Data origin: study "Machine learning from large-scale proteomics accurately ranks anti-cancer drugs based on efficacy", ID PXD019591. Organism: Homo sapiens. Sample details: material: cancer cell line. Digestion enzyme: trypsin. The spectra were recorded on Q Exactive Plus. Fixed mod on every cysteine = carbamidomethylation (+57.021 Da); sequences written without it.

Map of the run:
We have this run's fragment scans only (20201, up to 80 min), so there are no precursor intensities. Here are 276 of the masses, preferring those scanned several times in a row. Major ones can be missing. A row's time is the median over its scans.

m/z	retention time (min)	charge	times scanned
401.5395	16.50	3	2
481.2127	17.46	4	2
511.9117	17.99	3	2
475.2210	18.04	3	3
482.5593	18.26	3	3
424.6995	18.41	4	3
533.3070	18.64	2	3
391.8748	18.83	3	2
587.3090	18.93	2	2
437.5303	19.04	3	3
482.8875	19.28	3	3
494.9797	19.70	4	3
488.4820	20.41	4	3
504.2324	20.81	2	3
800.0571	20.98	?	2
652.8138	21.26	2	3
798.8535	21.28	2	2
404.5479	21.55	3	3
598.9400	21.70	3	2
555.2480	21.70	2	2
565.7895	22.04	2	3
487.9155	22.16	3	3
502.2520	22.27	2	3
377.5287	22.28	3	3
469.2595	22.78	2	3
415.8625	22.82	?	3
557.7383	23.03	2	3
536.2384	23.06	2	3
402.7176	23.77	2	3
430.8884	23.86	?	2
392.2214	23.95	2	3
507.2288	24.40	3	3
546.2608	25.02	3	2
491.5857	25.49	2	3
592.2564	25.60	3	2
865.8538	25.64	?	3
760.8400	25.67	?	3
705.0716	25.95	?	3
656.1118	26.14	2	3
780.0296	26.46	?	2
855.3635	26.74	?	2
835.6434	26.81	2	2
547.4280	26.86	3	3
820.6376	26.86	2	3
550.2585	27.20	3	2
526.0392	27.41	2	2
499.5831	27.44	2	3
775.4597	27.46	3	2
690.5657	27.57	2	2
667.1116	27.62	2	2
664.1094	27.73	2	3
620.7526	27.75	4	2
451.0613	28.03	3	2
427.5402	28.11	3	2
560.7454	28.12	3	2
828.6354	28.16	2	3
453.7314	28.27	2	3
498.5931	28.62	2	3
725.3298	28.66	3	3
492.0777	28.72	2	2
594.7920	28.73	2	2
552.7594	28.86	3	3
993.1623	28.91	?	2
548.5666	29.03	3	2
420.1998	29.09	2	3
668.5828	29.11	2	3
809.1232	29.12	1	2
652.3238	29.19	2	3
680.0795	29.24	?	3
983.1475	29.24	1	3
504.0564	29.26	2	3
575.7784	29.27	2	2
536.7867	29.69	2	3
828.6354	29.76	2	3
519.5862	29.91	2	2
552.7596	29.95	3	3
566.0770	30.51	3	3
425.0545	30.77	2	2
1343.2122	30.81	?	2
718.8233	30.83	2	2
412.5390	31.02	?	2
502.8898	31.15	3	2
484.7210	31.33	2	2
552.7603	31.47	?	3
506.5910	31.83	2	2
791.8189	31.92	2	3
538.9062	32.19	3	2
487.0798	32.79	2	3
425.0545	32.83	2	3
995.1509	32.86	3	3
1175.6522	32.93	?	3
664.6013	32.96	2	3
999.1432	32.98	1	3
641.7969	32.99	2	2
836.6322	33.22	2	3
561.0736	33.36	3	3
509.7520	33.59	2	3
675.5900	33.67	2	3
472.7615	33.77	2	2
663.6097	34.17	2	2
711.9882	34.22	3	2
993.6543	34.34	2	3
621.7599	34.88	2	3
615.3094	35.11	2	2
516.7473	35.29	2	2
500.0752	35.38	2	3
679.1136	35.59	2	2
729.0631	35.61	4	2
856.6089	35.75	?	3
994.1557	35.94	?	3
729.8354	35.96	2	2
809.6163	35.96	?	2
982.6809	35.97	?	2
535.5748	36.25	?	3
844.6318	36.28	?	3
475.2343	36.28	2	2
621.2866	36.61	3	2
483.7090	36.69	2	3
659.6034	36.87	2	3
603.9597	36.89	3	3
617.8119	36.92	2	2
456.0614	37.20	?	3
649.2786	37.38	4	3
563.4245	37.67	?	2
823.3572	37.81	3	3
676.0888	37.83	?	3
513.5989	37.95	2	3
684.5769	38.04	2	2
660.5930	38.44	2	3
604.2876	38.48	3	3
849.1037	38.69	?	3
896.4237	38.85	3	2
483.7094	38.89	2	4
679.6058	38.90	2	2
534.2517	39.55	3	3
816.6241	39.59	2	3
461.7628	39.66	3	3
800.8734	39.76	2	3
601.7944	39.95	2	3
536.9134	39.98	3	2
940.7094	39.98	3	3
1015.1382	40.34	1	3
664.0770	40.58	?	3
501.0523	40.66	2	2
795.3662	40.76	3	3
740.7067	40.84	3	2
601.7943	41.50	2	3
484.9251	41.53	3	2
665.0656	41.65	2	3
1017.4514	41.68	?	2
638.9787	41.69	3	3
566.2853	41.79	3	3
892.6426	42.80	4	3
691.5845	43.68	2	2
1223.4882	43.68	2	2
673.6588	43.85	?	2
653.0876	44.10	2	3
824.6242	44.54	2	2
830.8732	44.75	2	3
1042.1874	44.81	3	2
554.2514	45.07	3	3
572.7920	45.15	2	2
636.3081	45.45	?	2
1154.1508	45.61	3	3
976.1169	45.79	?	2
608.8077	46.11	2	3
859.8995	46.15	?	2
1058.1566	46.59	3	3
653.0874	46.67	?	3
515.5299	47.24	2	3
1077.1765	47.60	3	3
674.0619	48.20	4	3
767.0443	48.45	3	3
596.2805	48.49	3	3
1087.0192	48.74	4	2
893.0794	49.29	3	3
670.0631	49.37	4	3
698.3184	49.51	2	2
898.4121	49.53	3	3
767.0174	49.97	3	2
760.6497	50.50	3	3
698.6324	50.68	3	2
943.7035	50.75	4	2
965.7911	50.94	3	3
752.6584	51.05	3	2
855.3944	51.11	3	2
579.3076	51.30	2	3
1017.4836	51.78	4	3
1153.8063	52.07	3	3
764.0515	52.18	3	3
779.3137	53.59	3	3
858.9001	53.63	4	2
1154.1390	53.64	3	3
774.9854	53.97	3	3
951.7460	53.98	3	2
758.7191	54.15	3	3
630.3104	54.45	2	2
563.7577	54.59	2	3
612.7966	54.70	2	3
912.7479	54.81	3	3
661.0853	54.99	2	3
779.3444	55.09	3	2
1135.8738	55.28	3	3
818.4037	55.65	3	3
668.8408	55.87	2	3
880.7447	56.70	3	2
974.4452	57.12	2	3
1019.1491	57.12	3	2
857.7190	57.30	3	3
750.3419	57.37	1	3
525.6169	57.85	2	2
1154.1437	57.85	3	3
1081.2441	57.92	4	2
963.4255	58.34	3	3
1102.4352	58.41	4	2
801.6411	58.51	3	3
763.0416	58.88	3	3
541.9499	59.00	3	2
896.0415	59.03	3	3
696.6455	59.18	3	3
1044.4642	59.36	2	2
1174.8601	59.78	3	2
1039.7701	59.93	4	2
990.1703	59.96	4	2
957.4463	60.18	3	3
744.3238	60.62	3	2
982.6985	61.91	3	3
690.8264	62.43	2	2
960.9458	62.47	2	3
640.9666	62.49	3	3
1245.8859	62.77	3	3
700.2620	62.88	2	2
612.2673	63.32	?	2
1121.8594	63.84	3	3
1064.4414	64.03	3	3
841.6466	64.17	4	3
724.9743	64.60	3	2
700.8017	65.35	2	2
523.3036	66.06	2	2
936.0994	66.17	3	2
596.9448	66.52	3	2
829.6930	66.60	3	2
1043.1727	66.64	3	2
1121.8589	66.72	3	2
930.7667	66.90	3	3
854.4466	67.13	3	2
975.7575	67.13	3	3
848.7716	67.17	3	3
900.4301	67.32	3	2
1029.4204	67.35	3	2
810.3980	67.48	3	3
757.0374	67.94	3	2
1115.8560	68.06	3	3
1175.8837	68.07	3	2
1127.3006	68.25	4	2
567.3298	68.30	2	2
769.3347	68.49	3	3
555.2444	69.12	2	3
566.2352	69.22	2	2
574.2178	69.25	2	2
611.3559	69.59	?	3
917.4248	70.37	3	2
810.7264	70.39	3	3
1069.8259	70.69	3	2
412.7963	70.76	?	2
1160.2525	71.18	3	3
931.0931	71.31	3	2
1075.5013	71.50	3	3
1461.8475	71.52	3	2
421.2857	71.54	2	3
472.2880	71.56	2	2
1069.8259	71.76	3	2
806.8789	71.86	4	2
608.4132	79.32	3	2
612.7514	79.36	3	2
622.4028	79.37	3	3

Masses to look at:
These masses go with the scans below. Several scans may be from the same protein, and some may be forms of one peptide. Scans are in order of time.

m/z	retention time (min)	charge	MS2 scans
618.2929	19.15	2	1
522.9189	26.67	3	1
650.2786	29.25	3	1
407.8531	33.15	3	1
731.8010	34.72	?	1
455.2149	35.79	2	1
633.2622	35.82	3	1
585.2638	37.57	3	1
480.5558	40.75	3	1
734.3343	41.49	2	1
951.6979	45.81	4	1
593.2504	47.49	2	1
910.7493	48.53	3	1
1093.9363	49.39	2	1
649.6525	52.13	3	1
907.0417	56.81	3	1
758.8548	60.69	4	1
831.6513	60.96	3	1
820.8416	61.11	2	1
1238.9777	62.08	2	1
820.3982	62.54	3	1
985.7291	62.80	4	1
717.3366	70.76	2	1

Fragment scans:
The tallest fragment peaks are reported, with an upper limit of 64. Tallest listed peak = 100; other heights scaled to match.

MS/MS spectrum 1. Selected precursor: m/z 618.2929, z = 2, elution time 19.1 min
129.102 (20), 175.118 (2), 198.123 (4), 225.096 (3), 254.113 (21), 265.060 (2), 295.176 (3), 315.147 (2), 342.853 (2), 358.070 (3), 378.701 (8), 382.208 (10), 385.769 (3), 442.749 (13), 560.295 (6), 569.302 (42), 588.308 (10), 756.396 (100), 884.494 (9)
What it could be: {"S(ph)PSKPASAPASR": "high"}
Protein: Microtubule-associated protein 4 (MAP4, P27816)
Fragment ions: y1 (175.118), b3-H3PO4 (254.113), b2 (265.060), y8²⁺ (378.701), b4-H3PO4 (382.208), y9²⁺ (442.749), p-H3PO4²⁺ (569.302), y6 (588.308), y8 (756.396), y9 (884.494)

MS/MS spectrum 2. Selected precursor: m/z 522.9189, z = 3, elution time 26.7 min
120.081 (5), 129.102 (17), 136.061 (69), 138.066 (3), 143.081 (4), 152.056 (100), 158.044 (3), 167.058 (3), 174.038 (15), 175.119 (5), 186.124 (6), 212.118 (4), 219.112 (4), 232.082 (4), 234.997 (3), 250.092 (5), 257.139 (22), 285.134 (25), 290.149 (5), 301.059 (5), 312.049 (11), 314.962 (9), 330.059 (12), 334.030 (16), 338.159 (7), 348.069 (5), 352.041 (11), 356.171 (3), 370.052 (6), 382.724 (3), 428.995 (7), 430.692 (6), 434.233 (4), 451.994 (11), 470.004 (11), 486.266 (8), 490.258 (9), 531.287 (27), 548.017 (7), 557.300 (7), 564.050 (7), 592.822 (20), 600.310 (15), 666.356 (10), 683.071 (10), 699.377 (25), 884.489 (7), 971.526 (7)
What it could be: {"HFAAASGKVS(ph)PTASR": "very high"}
Protein: Tumor necrosis factor alpha-induced protein 3 (TNFAIP3, P21580)
Fragment ions: F immonium (120.081), y1 (175.119), a2 (257.139), b2 (285.134), int. FAA (290.149), b3-H2O (338.159), b3 (356.171), y4 (434.233), y10-H3PO4²⁺ (486.266), p-H3PO4³⁺ (490.258), y5 (531.287), y12-H3PO4²⁺ (557.300), y13-H3PO4²⁺ (592.822), y6-H3PO4 (600.310), y14-H3PO4²⁺ (666.356), y7-H3PO4 (699.377), y9-H3PO4 (884.489), y10-H3PO4 (971.526)

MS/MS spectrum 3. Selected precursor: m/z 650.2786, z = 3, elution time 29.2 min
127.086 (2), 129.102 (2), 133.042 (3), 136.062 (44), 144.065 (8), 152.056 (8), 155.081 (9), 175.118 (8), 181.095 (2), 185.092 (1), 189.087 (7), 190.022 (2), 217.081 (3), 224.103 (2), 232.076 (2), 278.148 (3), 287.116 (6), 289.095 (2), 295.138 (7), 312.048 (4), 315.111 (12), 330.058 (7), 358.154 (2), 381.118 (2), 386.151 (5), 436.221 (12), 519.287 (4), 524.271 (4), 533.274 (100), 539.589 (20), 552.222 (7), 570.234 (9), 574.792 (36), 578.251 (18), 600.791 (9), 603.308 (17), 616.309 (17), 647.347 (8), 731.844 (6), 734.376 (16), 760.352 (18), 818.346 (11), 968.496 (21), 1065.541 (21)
What it could be: {"DTPGCATT(ph)PPHSQASSVR": "high"}
Protein: TATA box-binding protein-associated factor RNA polymerase I subunit C (TAF1C, Q15572)
Fragment ions: int. PG-CO (127.086), C(cam) immonium (133.042), int. PG (155.081), y1 (175.118), a2 (189.087), b2 (217.081), int. CA (232.076), int. GCA (289.095), int. PGC (315.111), int. PGCA (386.151), y8²⁺ (436.221), y5 (519.287), y10-H2O²⁺ (524.271), y10²⁺ (533.274), y11-H3PO4²⁺ (574.792), y16³⁺ (578.251), y6 (647.347), y7 (734.376), y15²⁺ (818.346), y9 (968.496), y10 (1065.541)

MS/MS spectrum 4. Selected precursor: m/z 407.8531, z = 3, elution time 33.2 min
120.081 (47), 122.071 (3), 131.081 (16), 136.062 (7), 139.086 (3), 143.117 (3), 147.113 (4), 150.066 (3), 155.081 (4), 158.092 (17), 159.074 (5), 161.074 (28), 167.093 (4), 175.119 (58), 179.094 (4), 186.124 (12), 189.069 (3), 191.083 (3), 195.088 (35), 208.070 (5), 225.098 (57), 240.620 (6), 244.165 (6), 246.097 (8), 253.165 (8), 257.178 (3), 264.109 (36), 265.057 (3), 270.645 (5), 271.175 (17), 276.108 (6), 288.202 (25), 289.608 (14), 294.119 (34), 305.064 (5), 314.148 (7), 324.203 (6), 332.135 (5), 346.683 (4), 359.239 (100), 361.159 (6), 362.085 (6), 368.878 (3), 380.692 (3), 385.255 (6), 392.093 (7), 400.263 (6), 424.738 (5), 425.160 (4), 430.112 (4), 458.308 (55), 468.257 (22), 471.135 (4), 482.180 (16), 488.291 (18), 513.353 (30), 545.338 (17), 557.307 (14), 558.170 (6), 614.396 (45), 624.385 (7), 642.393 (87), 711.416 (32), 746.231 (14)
What it could be: {"GMSHS(ph)PSVALR": "very high"}
Protein: Prospero homeobox protein 1 (PROX1, Q92786)
Fragment ions: y1-NH3 (158.092), a2 (161.074), y1 (175.119), b2 (189.069), int. SH (225.098), int. S(ph)P (265.057), y2-NH3 (271.175), y2 (288.202), int. HS(ph) (305.064), y3 (359.239), int. SHS(ph) (392.093), y8-H3PO4²⁺ (424.738), y4 (458.308), y9-H3PO4²⁺ (468.257), b5-H3PO4 (482.180), y5 (545.338), y6-H2O (624.385), y6 (642.393), y7-H3PO4 (711.416), b7-H2O (746.231)

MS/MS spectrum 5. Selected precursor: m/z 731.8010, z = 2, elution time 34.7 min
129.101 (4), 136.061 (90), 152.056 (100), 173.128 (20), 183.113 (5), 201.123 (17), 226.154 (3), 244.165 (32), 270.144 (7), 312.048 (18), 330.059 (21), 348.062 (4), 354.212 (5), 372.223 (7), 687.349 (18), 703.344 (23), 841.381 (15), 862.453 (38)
What it could be: {"VTSSMSS(ph)PSM(ox)QPK": "low", "VTSSMS(ph)SPSM(ox)QPK": "very low", "VTS(ph)SM(ox)SSPSMQPK": "very low", "VTSS(ph)MSSPSM(ox)QPK": "very low"}
The site of the modification is ambiguous.
Protein: Liprin-alpha-1 (PPFIA1, Q13136)
Fragment ions for the leading candidate: y1-H2O (129.101), a2 (173.128), b2-H2O (183.113), b2 (201.123), y2-H2O (226.154), y2 (244.165), b3-H2O (270.144), y3-H2O (354.212), y3 (372.223), y6 (703.344)

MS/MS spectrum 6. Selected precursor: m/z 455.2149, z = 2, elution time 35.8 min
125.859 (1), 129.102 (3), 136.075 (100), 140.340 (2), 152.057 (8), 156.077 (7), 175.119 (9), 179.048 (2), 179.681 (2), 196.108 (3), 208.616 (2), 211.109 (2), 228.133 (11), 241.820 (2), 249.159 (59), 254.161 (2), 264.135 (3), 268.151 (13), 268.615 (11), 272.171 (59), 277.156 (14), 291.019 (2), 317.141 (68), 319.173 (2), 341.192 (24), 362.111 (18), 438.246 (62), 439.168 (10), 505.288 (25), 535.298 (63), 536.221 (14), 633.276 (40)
What it could be: {"LYPPS(ph)PR": "very high"}
Protein: USP6 N-terminal-like protein (USP6NL, Q92738)
Fragment ions: Y immonium (136.075), y1 (175.119), a2 (249.159), y2-H2O (254.161), y5-H3PO4²⁺ (268.151), y4²⁺ (268.615), y2 (272.171), b2 (277.156), y5²⁺ (317.141), y3-H3PO4 (341.192), int. PPS(ph) (362.111), y4-H3PO4 (438.246), y3 (439.168), y5-H3PO4 (535.298), y4 (536.221), y5 (633.276)

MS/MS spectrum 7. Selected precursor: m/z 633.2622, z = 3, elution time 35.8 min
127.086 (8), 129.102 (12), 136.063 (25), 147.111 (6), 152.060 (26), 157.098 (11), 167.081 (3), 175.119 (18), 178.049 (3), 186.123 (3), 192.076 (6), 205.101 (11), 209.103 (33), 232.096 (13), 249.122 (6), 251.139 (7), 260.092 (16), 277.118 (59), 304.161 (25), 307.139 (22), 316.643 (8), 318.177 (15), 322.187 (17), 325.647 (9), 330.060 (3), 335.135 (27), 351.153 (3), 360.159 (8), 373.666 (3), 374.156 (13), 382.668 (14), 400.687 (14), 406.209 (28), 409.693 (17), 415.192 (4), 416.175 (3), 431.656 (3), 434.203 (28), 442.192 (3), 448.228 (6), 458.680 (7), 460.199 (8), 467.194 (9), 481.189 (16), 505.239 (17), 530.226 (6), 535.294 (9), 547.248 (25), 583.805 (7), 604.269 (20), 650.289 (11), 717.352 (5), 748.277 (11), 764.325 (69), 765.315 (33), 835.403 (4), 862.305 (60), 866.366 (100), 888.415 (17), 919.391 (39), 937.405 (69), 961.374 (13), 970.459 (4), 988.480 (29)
What it could be: {"AHLGS(ph)SDNVATMSNEER": "low", "AHLGSS(ph)DNVATMSNEER": "low"}
The site of the modification is ambiguous.
Protein: Soluble lamin-associated protein of 75 kDa (FAM169A, Q9Y6X4)
Fragment ions for the leading candidate: y1 (175.119), b2 (209.103), y2 (304.161), b3 (322.187), b7-H3PO4²⁺ (325.647), y6-H2O²⁺ (374.156), b8-H3PO4²⁺ (382.668), y3-H2O (415.192), y3-NH3 (416.175), b8²⁺ (431.656), b5-H3PO4 (448.228), y8-H2O²⁺ (460.199), b9²⁺ (481.189), y4-NH3 (530.226), y4 (547.248), b7-H3PO4 (650.289), b8-H3PO4 (764.325), y6 (765.315), b8 (862.305), y7 (866.366), y8-H2O (919.391), y8 (937.405), b9 (961.374)

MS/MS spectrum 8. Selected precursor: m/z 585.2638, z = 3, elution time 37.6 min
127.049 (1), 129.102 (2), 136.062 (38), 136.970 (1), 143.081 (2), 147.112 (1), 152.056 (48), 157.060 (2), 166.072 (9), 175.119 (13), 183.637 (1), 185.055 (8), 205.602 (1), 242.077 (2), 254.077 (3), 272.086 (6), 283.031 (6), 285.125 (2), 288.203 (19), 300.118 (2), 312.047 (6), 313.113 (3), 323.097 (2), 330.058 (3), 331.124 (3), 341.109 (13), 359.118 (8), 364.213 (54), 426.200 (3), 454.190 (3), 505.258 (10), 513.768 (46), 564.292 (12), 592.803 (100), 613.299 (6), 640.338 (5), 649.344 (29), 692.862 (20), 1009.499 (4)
What it could be: {"S(ph)DSSLGTPSDGRPELR": "very high"}
Protein: Cdc42-interacting protein 4 (TRIP10, Q15642)
Fragment ions: y1 (175.119), b2-H3PO4 (185.055), b3-H3PO4 (272.086), b2 (283.031), y2 (288.203), int. PSD (300.118), b4-H3PO4 (359.118), y6²⁺ (364.213), y9-NH3²⁺ (505.258), y9²⁺ (513.768), y10²⁺ (564.292), y11²⁺ (592.803), y12-H2O²⁺ (640.338), y12²⁺ (649.344), y13²⁺ (692.862), y9-NH3 (1009.499)

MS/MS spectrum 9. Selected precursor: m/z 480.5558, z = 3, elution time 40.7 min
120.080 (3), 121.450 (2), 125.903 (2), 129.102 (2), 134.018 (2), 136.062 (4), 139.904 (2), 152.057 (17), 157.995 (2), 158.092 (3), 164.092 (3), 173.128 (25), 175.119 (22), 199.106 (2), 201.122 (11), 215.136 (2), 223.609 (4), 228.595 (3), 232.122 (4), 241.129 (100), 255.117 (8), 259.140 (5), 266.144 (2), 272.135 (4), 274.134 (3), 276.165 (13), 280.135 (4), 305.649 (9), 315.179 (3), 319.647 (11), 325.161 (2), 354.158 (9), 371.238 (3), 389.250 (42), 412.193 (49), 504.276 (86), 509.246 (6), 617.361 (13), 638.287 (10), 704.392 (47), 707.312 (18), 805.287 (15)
What it could be: {"DRAS(ph)PESLDLTR": "very high"}
Protein: Prospero homeobox protein 1 (PROX1, Q92786)
Fragment ions: y1-NH3 (158.092), int. SL-CO (173.128), y1 (175.119), int. SL (201.122), y2-NH3 (259.140), b2 (272.135), y2 (276.165), a3 (315.179), b6-H3PO4²⁺ (319.647), b3-H2O (325.161), y3-H2O (371.238), y3 (389.250), b4-H3PO4 (412.193), y4 (504.276), b5-H3PO4 (509.246), y5 (617.361), b6-H3PO4 (638.287), y6 (704.392), b7-H2O (805.287)

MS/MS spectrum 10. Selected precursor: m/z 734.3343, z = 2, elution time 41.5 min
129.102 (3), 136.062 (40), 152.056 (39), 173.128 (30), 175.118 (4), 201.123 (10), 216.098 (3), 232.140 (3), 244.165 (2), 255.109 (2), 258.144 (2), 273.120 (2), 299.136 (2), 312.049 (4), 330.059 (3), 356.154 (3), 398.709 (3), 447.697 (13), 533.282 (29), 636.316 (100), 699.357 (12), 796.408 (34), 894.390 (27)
What it could be: unknown

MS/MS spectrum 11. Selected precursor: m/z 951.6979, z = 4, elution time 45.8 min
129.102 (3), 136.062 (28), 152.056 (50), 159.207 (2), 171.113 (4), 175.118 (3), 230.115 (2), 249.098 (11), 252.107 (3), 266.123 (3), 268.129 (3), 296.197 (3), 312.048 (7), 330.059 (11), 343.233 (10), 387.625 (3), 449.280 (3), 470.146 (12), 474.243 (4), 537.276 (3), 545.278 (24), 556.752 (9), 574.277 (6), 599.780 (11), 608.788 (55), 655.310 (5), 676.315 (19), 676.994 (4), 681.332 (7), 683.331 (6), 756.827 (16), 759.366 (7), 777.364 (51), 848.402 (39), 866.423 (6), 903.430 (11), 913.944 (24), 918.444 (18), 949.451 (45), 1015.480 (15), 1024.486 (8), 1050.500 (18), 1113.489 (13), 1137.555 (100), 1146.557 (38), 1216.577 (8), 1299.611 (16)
What it could be: {"QHSNPGHAGPFPVVSVHNTTINPTS(ph)PTTATMANANR": "high"}
Protein: E3 ubiquitin-protein ligase TRIM33 (TRIM33, Q9UPN9)
Fragment ions: y1 (175.118), b2-NH3 (249.098), int. HN (252.107), b2 (266.123), int. PVV (296.197), y4 (474.243), y5 (545.278), b11-H2O²⁺ (556.752), y11²⁺ (574.277), y12-H3PO4²⁺ (608.788), y6 (676.315), y14²⁺ (756.827), y7 (777.364), y8 (848.402), b17-NH3²⁺ (866.423), y9 (949.451), b20-NH3²⁺ (1024.486), y10 (1050.500), b11-NH3 (1113.489), b22-H2O²⁺ (1137.555), b22²⁺ (1146.557), y12-H3PO4 (1216.577)

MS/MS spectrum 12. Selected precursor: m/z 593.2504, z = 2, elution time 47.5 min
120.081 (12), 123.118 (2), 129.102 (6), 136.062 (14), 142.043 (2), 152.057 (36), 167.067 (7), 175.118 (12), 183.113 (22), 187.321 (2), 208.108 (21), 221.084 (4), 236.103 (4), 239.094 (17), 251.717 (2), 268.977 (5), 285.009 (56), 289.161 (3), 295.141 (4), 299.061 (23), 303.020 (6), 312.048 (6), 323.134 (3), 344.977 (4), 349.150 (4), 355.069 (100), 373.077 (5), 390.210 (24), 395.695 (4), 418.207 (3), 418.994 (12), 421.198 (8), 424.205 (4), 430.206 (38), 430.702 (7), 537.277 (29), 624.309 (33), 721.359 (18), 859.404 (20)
What it could be: {"(pyro)-QVSS(ph)PSFTNR": "high"}
Protein: Leucine zipper protein 1 (LUZP1, Q86V48)
Fragment ions: F immonium (120.081), y1 (175.118), a2 (183.113), y2 (289.161), y3 (390.210), y7-H3PO4²⁺ (395.695), y4 (537.277), y5 (624.309), y6 (721.359)

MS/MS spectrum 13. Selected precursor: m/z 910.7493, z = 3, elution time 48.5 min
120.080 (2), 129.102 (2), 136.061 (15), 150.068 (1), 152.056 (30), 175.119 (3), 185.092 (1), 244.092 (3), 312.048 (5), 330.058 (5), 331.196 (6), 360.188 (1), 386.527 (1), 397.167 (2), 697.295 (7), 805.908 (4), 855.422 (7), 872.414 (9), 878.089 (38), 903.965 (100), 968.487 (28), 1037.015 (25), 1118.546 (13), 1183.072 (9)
What it could be: {"S(ph)PTEYHEPVYANPFYRPTTPQR": "low", "SPT(ph)EYHEPVYANPFYRPTTPQR": "very low"}
The site of the modification is ambiguous.
Protein: Palmdelphin (PALMD, Q9NP74)
Fragment ions for the leading candidate: F immonium (120.080), y1 (175.119), int. PVY (360.188), b4-H3PO4 (397.167), b6-H3PO4 (697.295), y13²⁺ (805.908), p-H3PO4³⁺ (878.089), y15²⁺ (903.965), y16²⁺ (968.487), y17²⁺ (1037.015), y18²⁺ (1118.546), y19²⁺ (1183.072)

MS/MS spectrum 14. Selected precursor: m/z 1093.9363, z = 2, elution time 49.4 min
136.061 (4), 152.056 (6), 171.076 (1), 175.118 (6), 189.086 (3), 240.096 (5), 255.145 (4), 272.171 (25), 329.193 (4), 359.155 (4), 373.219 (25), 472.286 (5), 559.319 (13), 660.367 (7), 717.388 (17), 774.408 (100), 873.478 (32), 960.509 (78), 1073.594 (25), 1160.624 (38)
What it could be: {"TSS(ph)TCS(ph)NESLSVGGTSVTPR": "low", "TSST(ph)CS(ph)NESLSVGGTSVTPR": "very low", "TS(ph)STCS(ph)NESLSVGGTSVTPR": "very low"}
The site of the modification is ambiguous.
Protein: TBC1 domain family member 4 (TBC1D4, O60343)
Fragment ions for the leading candidate: b2-H2O (171.076), y1 (175.118), b2 (189.086), y2-NH3 (255.145), y2 (272.171), b4-H3PO4 (359.155), y3 (373.219), y4 (472.286), y5 (559.319), y6 (660.367), y7 (717.388), y8 (774.408), y9 (873.478), y10 (960.509), y11 (1073.594), y12 (1160.624)

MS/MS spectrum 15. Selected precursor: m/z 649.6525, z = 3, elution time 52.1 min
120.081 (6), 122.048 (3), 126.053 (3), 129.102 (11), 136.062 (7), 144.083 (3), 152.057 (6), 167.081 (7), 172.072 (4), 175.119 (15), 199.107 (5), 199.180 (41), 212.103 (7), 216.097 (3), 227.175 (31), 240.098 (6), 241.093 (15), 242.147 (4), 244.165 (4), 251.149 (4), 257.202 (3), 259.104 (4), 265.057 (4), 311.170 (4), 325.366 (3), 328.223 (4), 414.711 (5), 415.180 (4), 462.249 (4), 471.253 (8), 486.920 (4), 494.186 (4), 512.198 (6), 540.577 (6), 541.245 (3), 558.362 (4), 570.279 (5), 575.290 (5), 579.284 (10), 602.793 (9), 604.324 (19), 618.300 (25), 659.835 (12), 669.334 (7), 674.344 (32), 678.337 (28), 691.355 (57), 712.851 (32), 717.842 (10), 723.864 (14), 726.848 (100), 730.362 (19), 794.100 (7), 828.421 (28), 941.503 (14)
What it could be: {"LLTPS(ph)PTTDLHSGLQMR": "high"}
Protein: Pleckstrin homology domain-containing family A member 4 (PLEKHA4, Q9H4M7)
Fragment ions: y1 (175.119), int. TP (199.107), a2 (199.180), b2 (227.175), int. LQ (242.147), int. LH (251.149), int. PS(ph) (265.057), b3 (328.223), y7²⁺ (414.711), int. PTTD (415.180), y8-H2O²⁺ (462.249), y8²⁺ (471.253), y14³⁺ (540.577), y10-H2O²⁺ (570.279), y10²⁺ (579.284), y5 (604.324), y12-H2O²⁺ (669.334), y12²⁺ (678.337), y6 (691.355), y13-H3PO4²⁺ (712.851), y7 (828.421), y8 (941.503)

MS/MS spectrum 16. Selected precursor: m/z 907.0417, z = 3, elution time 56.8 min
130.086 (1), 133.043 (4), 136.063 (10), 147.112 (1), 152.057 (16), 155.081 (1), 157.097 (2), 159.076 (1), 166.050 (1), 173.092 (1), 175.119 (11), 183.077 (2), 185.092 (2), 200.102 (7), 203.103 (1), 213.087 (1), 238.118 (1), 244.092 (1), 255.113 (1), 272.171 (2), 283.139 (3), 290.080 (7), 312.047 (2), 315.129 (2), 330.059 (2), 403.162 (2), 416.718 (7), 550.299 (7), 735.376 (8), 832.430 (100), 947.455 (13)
What it could be: {"AQDS(ph)VGRSDNEMCELDPGQFIDR": "low", "AQDSVGRS(ph)DNEMCELDPGQFIDR": "very low"}
The site of the modification is ambiguous.
Protein: Prospero homeobox protein 1 (PROX1, Q92786)
Fragment ions for the leading candidate: C(cam) immonium (133.043), int. PG (155.081), int. VG (157.097), y1 (175.119), b2-NH3 (183.077), int. DP-CO (185.092), b2 (200.102), int. DP (213.087), int. QD (244.092), int. PGQ (283.139), int. CE (290.080), b3 (315.129), int. CEL (403.162), y7²⁺ (416.718), y4 (550.299), y6 (735.376), y7 (832.430), y8 (947.455)

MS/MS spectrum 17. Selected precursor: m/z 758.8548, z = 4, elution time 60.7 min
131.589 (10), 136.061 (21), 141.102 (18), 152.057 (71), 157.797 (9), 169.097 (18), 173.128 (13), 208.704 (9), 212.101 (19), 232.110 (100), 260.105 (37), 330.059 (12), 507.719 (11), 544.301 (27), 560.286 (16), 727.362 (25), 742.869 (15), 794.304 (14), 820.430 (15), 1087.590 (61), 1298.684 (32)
What it could be: {"CVPAPGAGASGGTS(ph)PSATQPNPAVFIFEHK": "very low", "CVPAPGAGASGGTSPS(ph)ATQPNPAVFIFEHK": "very low", "CVPAPGAGAS(ph)GGTSPSATQPNPAVFIFEHK": "very low", "CVPAPGAGASGGTSPSAT(ph)QPNPAVFIFEHK": "very low"}
The site of the modification is ambiguous.
Protein: TBC1 domain family member 4 (TBC1D4, O60343), if the peptide is right
Fragment ions for the leading candidate: int. PA-CO (141.102), int. PA (169.097), int. PN (212.101), a2 (232.110), b2 (260.105), y9²⁺ (544.301), y4 (560.286), y6 (820.430), y9 (1087.590), y11 (1298.684)

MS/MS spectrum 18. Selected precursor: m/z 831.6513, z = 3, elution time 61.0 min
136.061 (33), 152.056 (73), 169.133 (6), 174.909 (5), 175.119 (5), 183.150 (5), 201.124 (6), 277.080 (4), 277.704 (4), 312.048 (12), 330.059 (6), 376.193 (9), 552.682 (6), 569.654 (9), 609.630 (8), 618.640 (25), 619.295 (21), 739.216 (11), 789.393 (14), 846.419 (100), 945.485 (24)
What it could be: {"M(ox)ES(ph)HS(ph)EDEDLAGAVGGLGWNSR": "high"}
Protein: Protein HEXIM2 (HEXIM2, Q96MH2)
Fragment ions: y1 (175.119), b2 (277.080), y3 (376.193), b9-H3PO4²⁺ (569.654), b9-H2O²⁺ (609.630), b9²⁺ (618.640), y5 (619.295), b12²⁺ (739.216), y7 (789.393), y8 (846.419), y9 (945.485)

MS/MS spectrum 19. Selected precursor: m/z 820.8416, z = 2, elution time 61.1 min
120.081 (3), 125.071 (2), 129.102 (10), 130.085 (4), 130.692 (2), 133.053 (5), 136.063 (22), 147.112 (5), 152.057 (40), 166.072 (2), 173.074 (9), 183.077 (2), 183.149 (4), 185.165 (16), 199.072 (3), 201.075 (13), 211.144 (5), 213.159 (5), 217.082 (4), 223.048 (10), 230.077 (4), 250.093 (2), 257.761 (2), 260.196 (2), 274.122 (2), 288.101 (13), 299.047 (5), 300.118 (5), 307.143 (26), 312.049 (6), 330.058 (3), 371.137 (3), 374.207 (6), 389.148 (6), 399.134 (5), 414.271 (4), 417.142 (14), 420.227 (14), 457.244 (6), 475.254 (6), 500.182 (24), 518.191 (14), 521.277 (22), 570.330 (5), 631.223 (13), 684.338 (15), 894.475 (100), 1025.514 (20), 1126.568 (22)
What it could be: {"S(ph)MSETMPLYTLCK": "high", "SMS(ph)ETMPLYTLCK": "very low"}
The site of the modification is ambiguous.
Protein: RNA polymerase II subunit A C-terminal domain phosphatase (CTDP1, Q9Y5B0)
Fragment ions for the leading candidate: y1-H2O (129.102), y1-NH3 (130.085), y1 (147.112), int. PL-CO (183.149), int. SE-H2O (199.072), int. PL (211.144), int. SE (217.082), int. LC (274.122), b3-H3PO4 (288.101), b2 (299.047), y2 (307.143), int. PLY (374.207), b4-H3PO4 (417.142), y3 (420.227), int. PLYT (475.254), b5-H3PO4 (518.191), y4 (521.277), y5 (684.338), y7 (894.475), y8 (1025.514), y9 (1126.568)

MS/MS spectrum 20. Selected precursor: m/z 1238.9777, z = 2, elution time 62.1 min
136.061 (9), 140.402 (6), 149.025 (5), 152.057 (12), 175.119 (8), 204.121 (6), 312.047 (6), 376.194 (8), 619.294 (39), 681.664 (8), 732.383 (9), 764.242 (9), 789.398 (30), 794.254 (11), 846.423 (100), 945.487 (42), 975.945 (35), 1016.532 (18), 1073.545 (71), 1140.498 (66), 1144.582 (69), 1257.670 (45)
Against scan 18, the neutral mass is about 15.99 Da lighter. The peaks in common include that scan's y1, y3, y5, y7, y8 and y9.
What it could be: {"MES(ph)HS(ph)EDEDLAGAVGGLGWNSR": "very high"}
Protein: Protein HEXIM2 (HEXIM2, Q96MH2)
Fragment ions: y1 (175.119), y3 (376.194), y5 (619.294), y6 (732.383), y7 (789.398), y8 (846.423), y9 (945.487), y10 (1016.532), y11 (1073.545), y12 (1144.582), y13 (1257.670)

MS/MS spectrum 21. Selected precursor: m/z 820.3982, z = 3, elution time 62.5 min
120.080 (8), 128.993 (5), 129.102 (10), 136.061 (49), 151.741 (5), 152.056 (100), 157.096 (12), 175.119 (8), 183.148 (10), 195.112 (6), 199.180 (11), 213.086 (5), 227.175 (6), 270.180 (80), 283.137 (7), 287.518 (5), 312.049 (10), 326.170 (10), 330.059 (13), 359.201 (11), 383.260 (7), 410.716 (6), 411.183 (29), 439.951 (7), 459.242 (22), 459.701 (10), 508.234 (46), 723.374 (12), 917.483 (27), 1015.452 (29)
What it could be: {"GVLLPGAGGAAGFGMTSPPPPTS(ph)PSR": "moderate", "GVLLPGAGGAAGFGMTSPPPPT(ph)SPSR": "very low"}
The site of the modification is ambiguous.
Protein: E1A-binding protein p400 (EP400, Q96L91) (or a close relative)
Fragment ions for the leading candidate: F immonium (120.080), a2 (129.102), b2 (157.096), y1 (175.119), int. PP (195.112), int. LL-CO (199.180), int. LL (227.175), b3 (270.180), int. PGAG (283.137), y3 (359.201), b4 (383.260), y8-H3PO4²⁺ (410.716), y7²⁺ (411.183), y9-H3PO4²⁺ (459.242), y8²⁺ (459.701), y9²⁺ (508.234), y7-H3PO4 (723.374), y9-H3PO4 (917.483), y9 (1015.452)

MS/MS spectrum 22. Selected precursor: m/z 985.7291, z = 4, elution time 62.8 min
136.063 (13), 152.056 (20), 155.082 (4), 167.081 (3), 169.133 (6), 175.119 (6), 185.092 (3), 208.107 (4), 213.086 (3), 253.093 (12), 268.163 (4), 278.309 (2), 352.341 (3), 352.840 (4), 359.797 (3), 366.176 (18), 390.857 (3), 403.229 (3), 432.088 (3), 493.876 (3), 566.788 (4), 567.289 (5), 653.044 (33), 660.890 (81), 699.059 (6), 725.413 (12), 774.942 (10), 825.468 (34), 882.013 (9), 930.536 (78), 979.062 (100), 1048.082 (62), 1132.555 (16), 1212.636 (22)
What it could be: {"GPLS(ph)QN(deam)GSFGPSPVSGGECSPPLTVEPPVRPLSATLNR": "moderate", "GPLSQNGSFGPS(ph)PVSGGECSPPLTVEPPVRPLSATLNR isolated at M+1": "very low"}
Protein: Transport and Golgi organization protein 1 homolog (MIA3, Q5JRA6), if the peptide is right
Fragment ions for the leading candidate: b2 (155.082), int. PS-H2O (167.081), y1 (175.119), int. PS (185.092), b3 (268.163), y18³⁺ (653.044), y12²⁺ (660.890), y13²⁺ (725.413), y14²⁺ (774.942), y15²⁺ (825.468), y16²⁺ (882.013), y17²⁺ (930.536), y18²⁺ (979.062)

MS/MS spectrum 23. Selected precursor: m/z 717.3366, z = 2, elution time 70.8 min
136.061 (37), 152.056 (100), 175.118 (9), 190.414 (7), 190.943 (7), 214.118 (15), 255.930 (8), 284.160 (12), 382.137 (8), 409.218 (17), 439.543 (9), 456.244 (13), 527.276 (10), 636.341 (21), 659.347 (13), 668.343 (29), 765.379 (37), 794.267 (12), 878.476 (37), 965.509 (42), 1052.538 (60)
What it could be: {"S(ph)LTSSLENIFSR": "high"}
Protein: TBC1 domain family member 4 (TBC1D4, O60343)
Fragment ions: y1 (175.118), b3-H3PO4 (284.160), b3 (382.137), y3 (409.218), y5 (636.341), p-H3PO4²⁺ (668.343), y6 (765.379), y7 (878.476), y8 (965.509), y9 (1052.538)

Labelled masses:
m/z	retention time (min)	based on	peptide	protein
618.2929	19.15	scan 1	S(ph)PSKPASAPASR	MAP4
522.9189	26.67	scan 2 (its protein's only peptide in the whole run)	HFAAASGKVS(ph)PTASR	TNFAIP3 (rests on one peptide)
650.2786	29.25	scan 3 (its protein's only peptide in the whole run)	DTPGCATT(ph)PPHSQASSVR	TAF1C (rests on one peptide)
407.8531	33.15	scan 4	GMSHS(ph)PSVALR	PROX1
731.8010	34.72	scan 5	VTSSMSS(ph)PSM(ox)QPK (site uncertain)	PPFIA1
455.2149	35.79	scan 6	LYPPS(ph)PR	USP6NL
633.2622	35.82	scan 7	AHLGS(ph)SDNVATMSNEER (site uncertain)	FAM169A
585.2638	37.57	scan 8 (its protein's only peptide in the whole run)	S(ph)DSSLGTPSDGRPELR	TRIP10 (rests on one peptide)
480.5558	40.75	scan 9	DRAS(ph)PESLDLTR	PROX1
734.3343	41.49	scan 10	not assigned	-
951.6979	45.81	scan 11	QHSNPGHAGPFPVVSVHNTTINPTS(ph)PTTATMANANR	TRIM33
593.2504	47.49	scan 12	(pyro)-QVSS(ph)PSFTNR	LUZP1
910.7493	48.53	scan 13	S(ph)PTEYHEPVYANPFYRPTTPQR (site uncertain)	PALMD
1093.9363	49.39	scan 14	TSS(ph)TCS(ph)NESLSVGGTSVTPR (site uncertain)	TBC1D4
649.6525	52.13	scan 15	LLTPS(ph)PTTDLHSGLQMR	PLEKHA4
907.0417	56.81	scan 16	AQDS(ph)VGRSDNEMCELDPGQFIDR (site uncertain)	PROX1
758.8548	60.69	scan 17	CVPAPGAGASGGTS(ph)PSATQPNPAVFIFEHK (only a guess)	TBC1D4, if the peptide is right
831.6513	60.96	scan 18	M(ox)ES(ph)HS(ph)EDEDLAGAVGGLGWNSR	HEXIM2
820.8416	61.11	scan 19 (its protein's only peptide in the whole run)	S(ph)MSETMPLYTLCK (site uncertain)	CTDP1 (rests on one peptide)
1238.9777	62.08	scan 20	MES(ph)HS(ph)EDEDLAGAVGGLGWNSR	HEXIM2
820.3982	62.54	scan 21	GVLLPGAGGAAGFGMTSPPPPTS(ph)PSR (site uncertain)	EP400 (or a close relative)
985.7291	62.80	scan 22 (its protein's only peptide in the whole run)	GPLS(ph)QN(deam)GSFGPSPVSGGECSPPLTVEPPVRPLSATLNR (uncertain)	MIA3, if the peptide is right (rests on one peptide)
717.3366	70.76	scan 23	S(ph)LTSSLENIFSR	TBC1D4

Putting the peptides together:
- Scans 4, 9 and 16: 3 peptides of Prospero homeobox protein 1 (PROX1, Q92786). These scans cover residues 175-185, 288-310 and 508-519 of its 737 residues.
- Scans 14 and 23: 2 peptides of TBC1 domain family member 4 (TBC1D4, O60343). These scans cover residues 566-577 and 749-768 of its 1298 residues. Scan 17 may belong here too.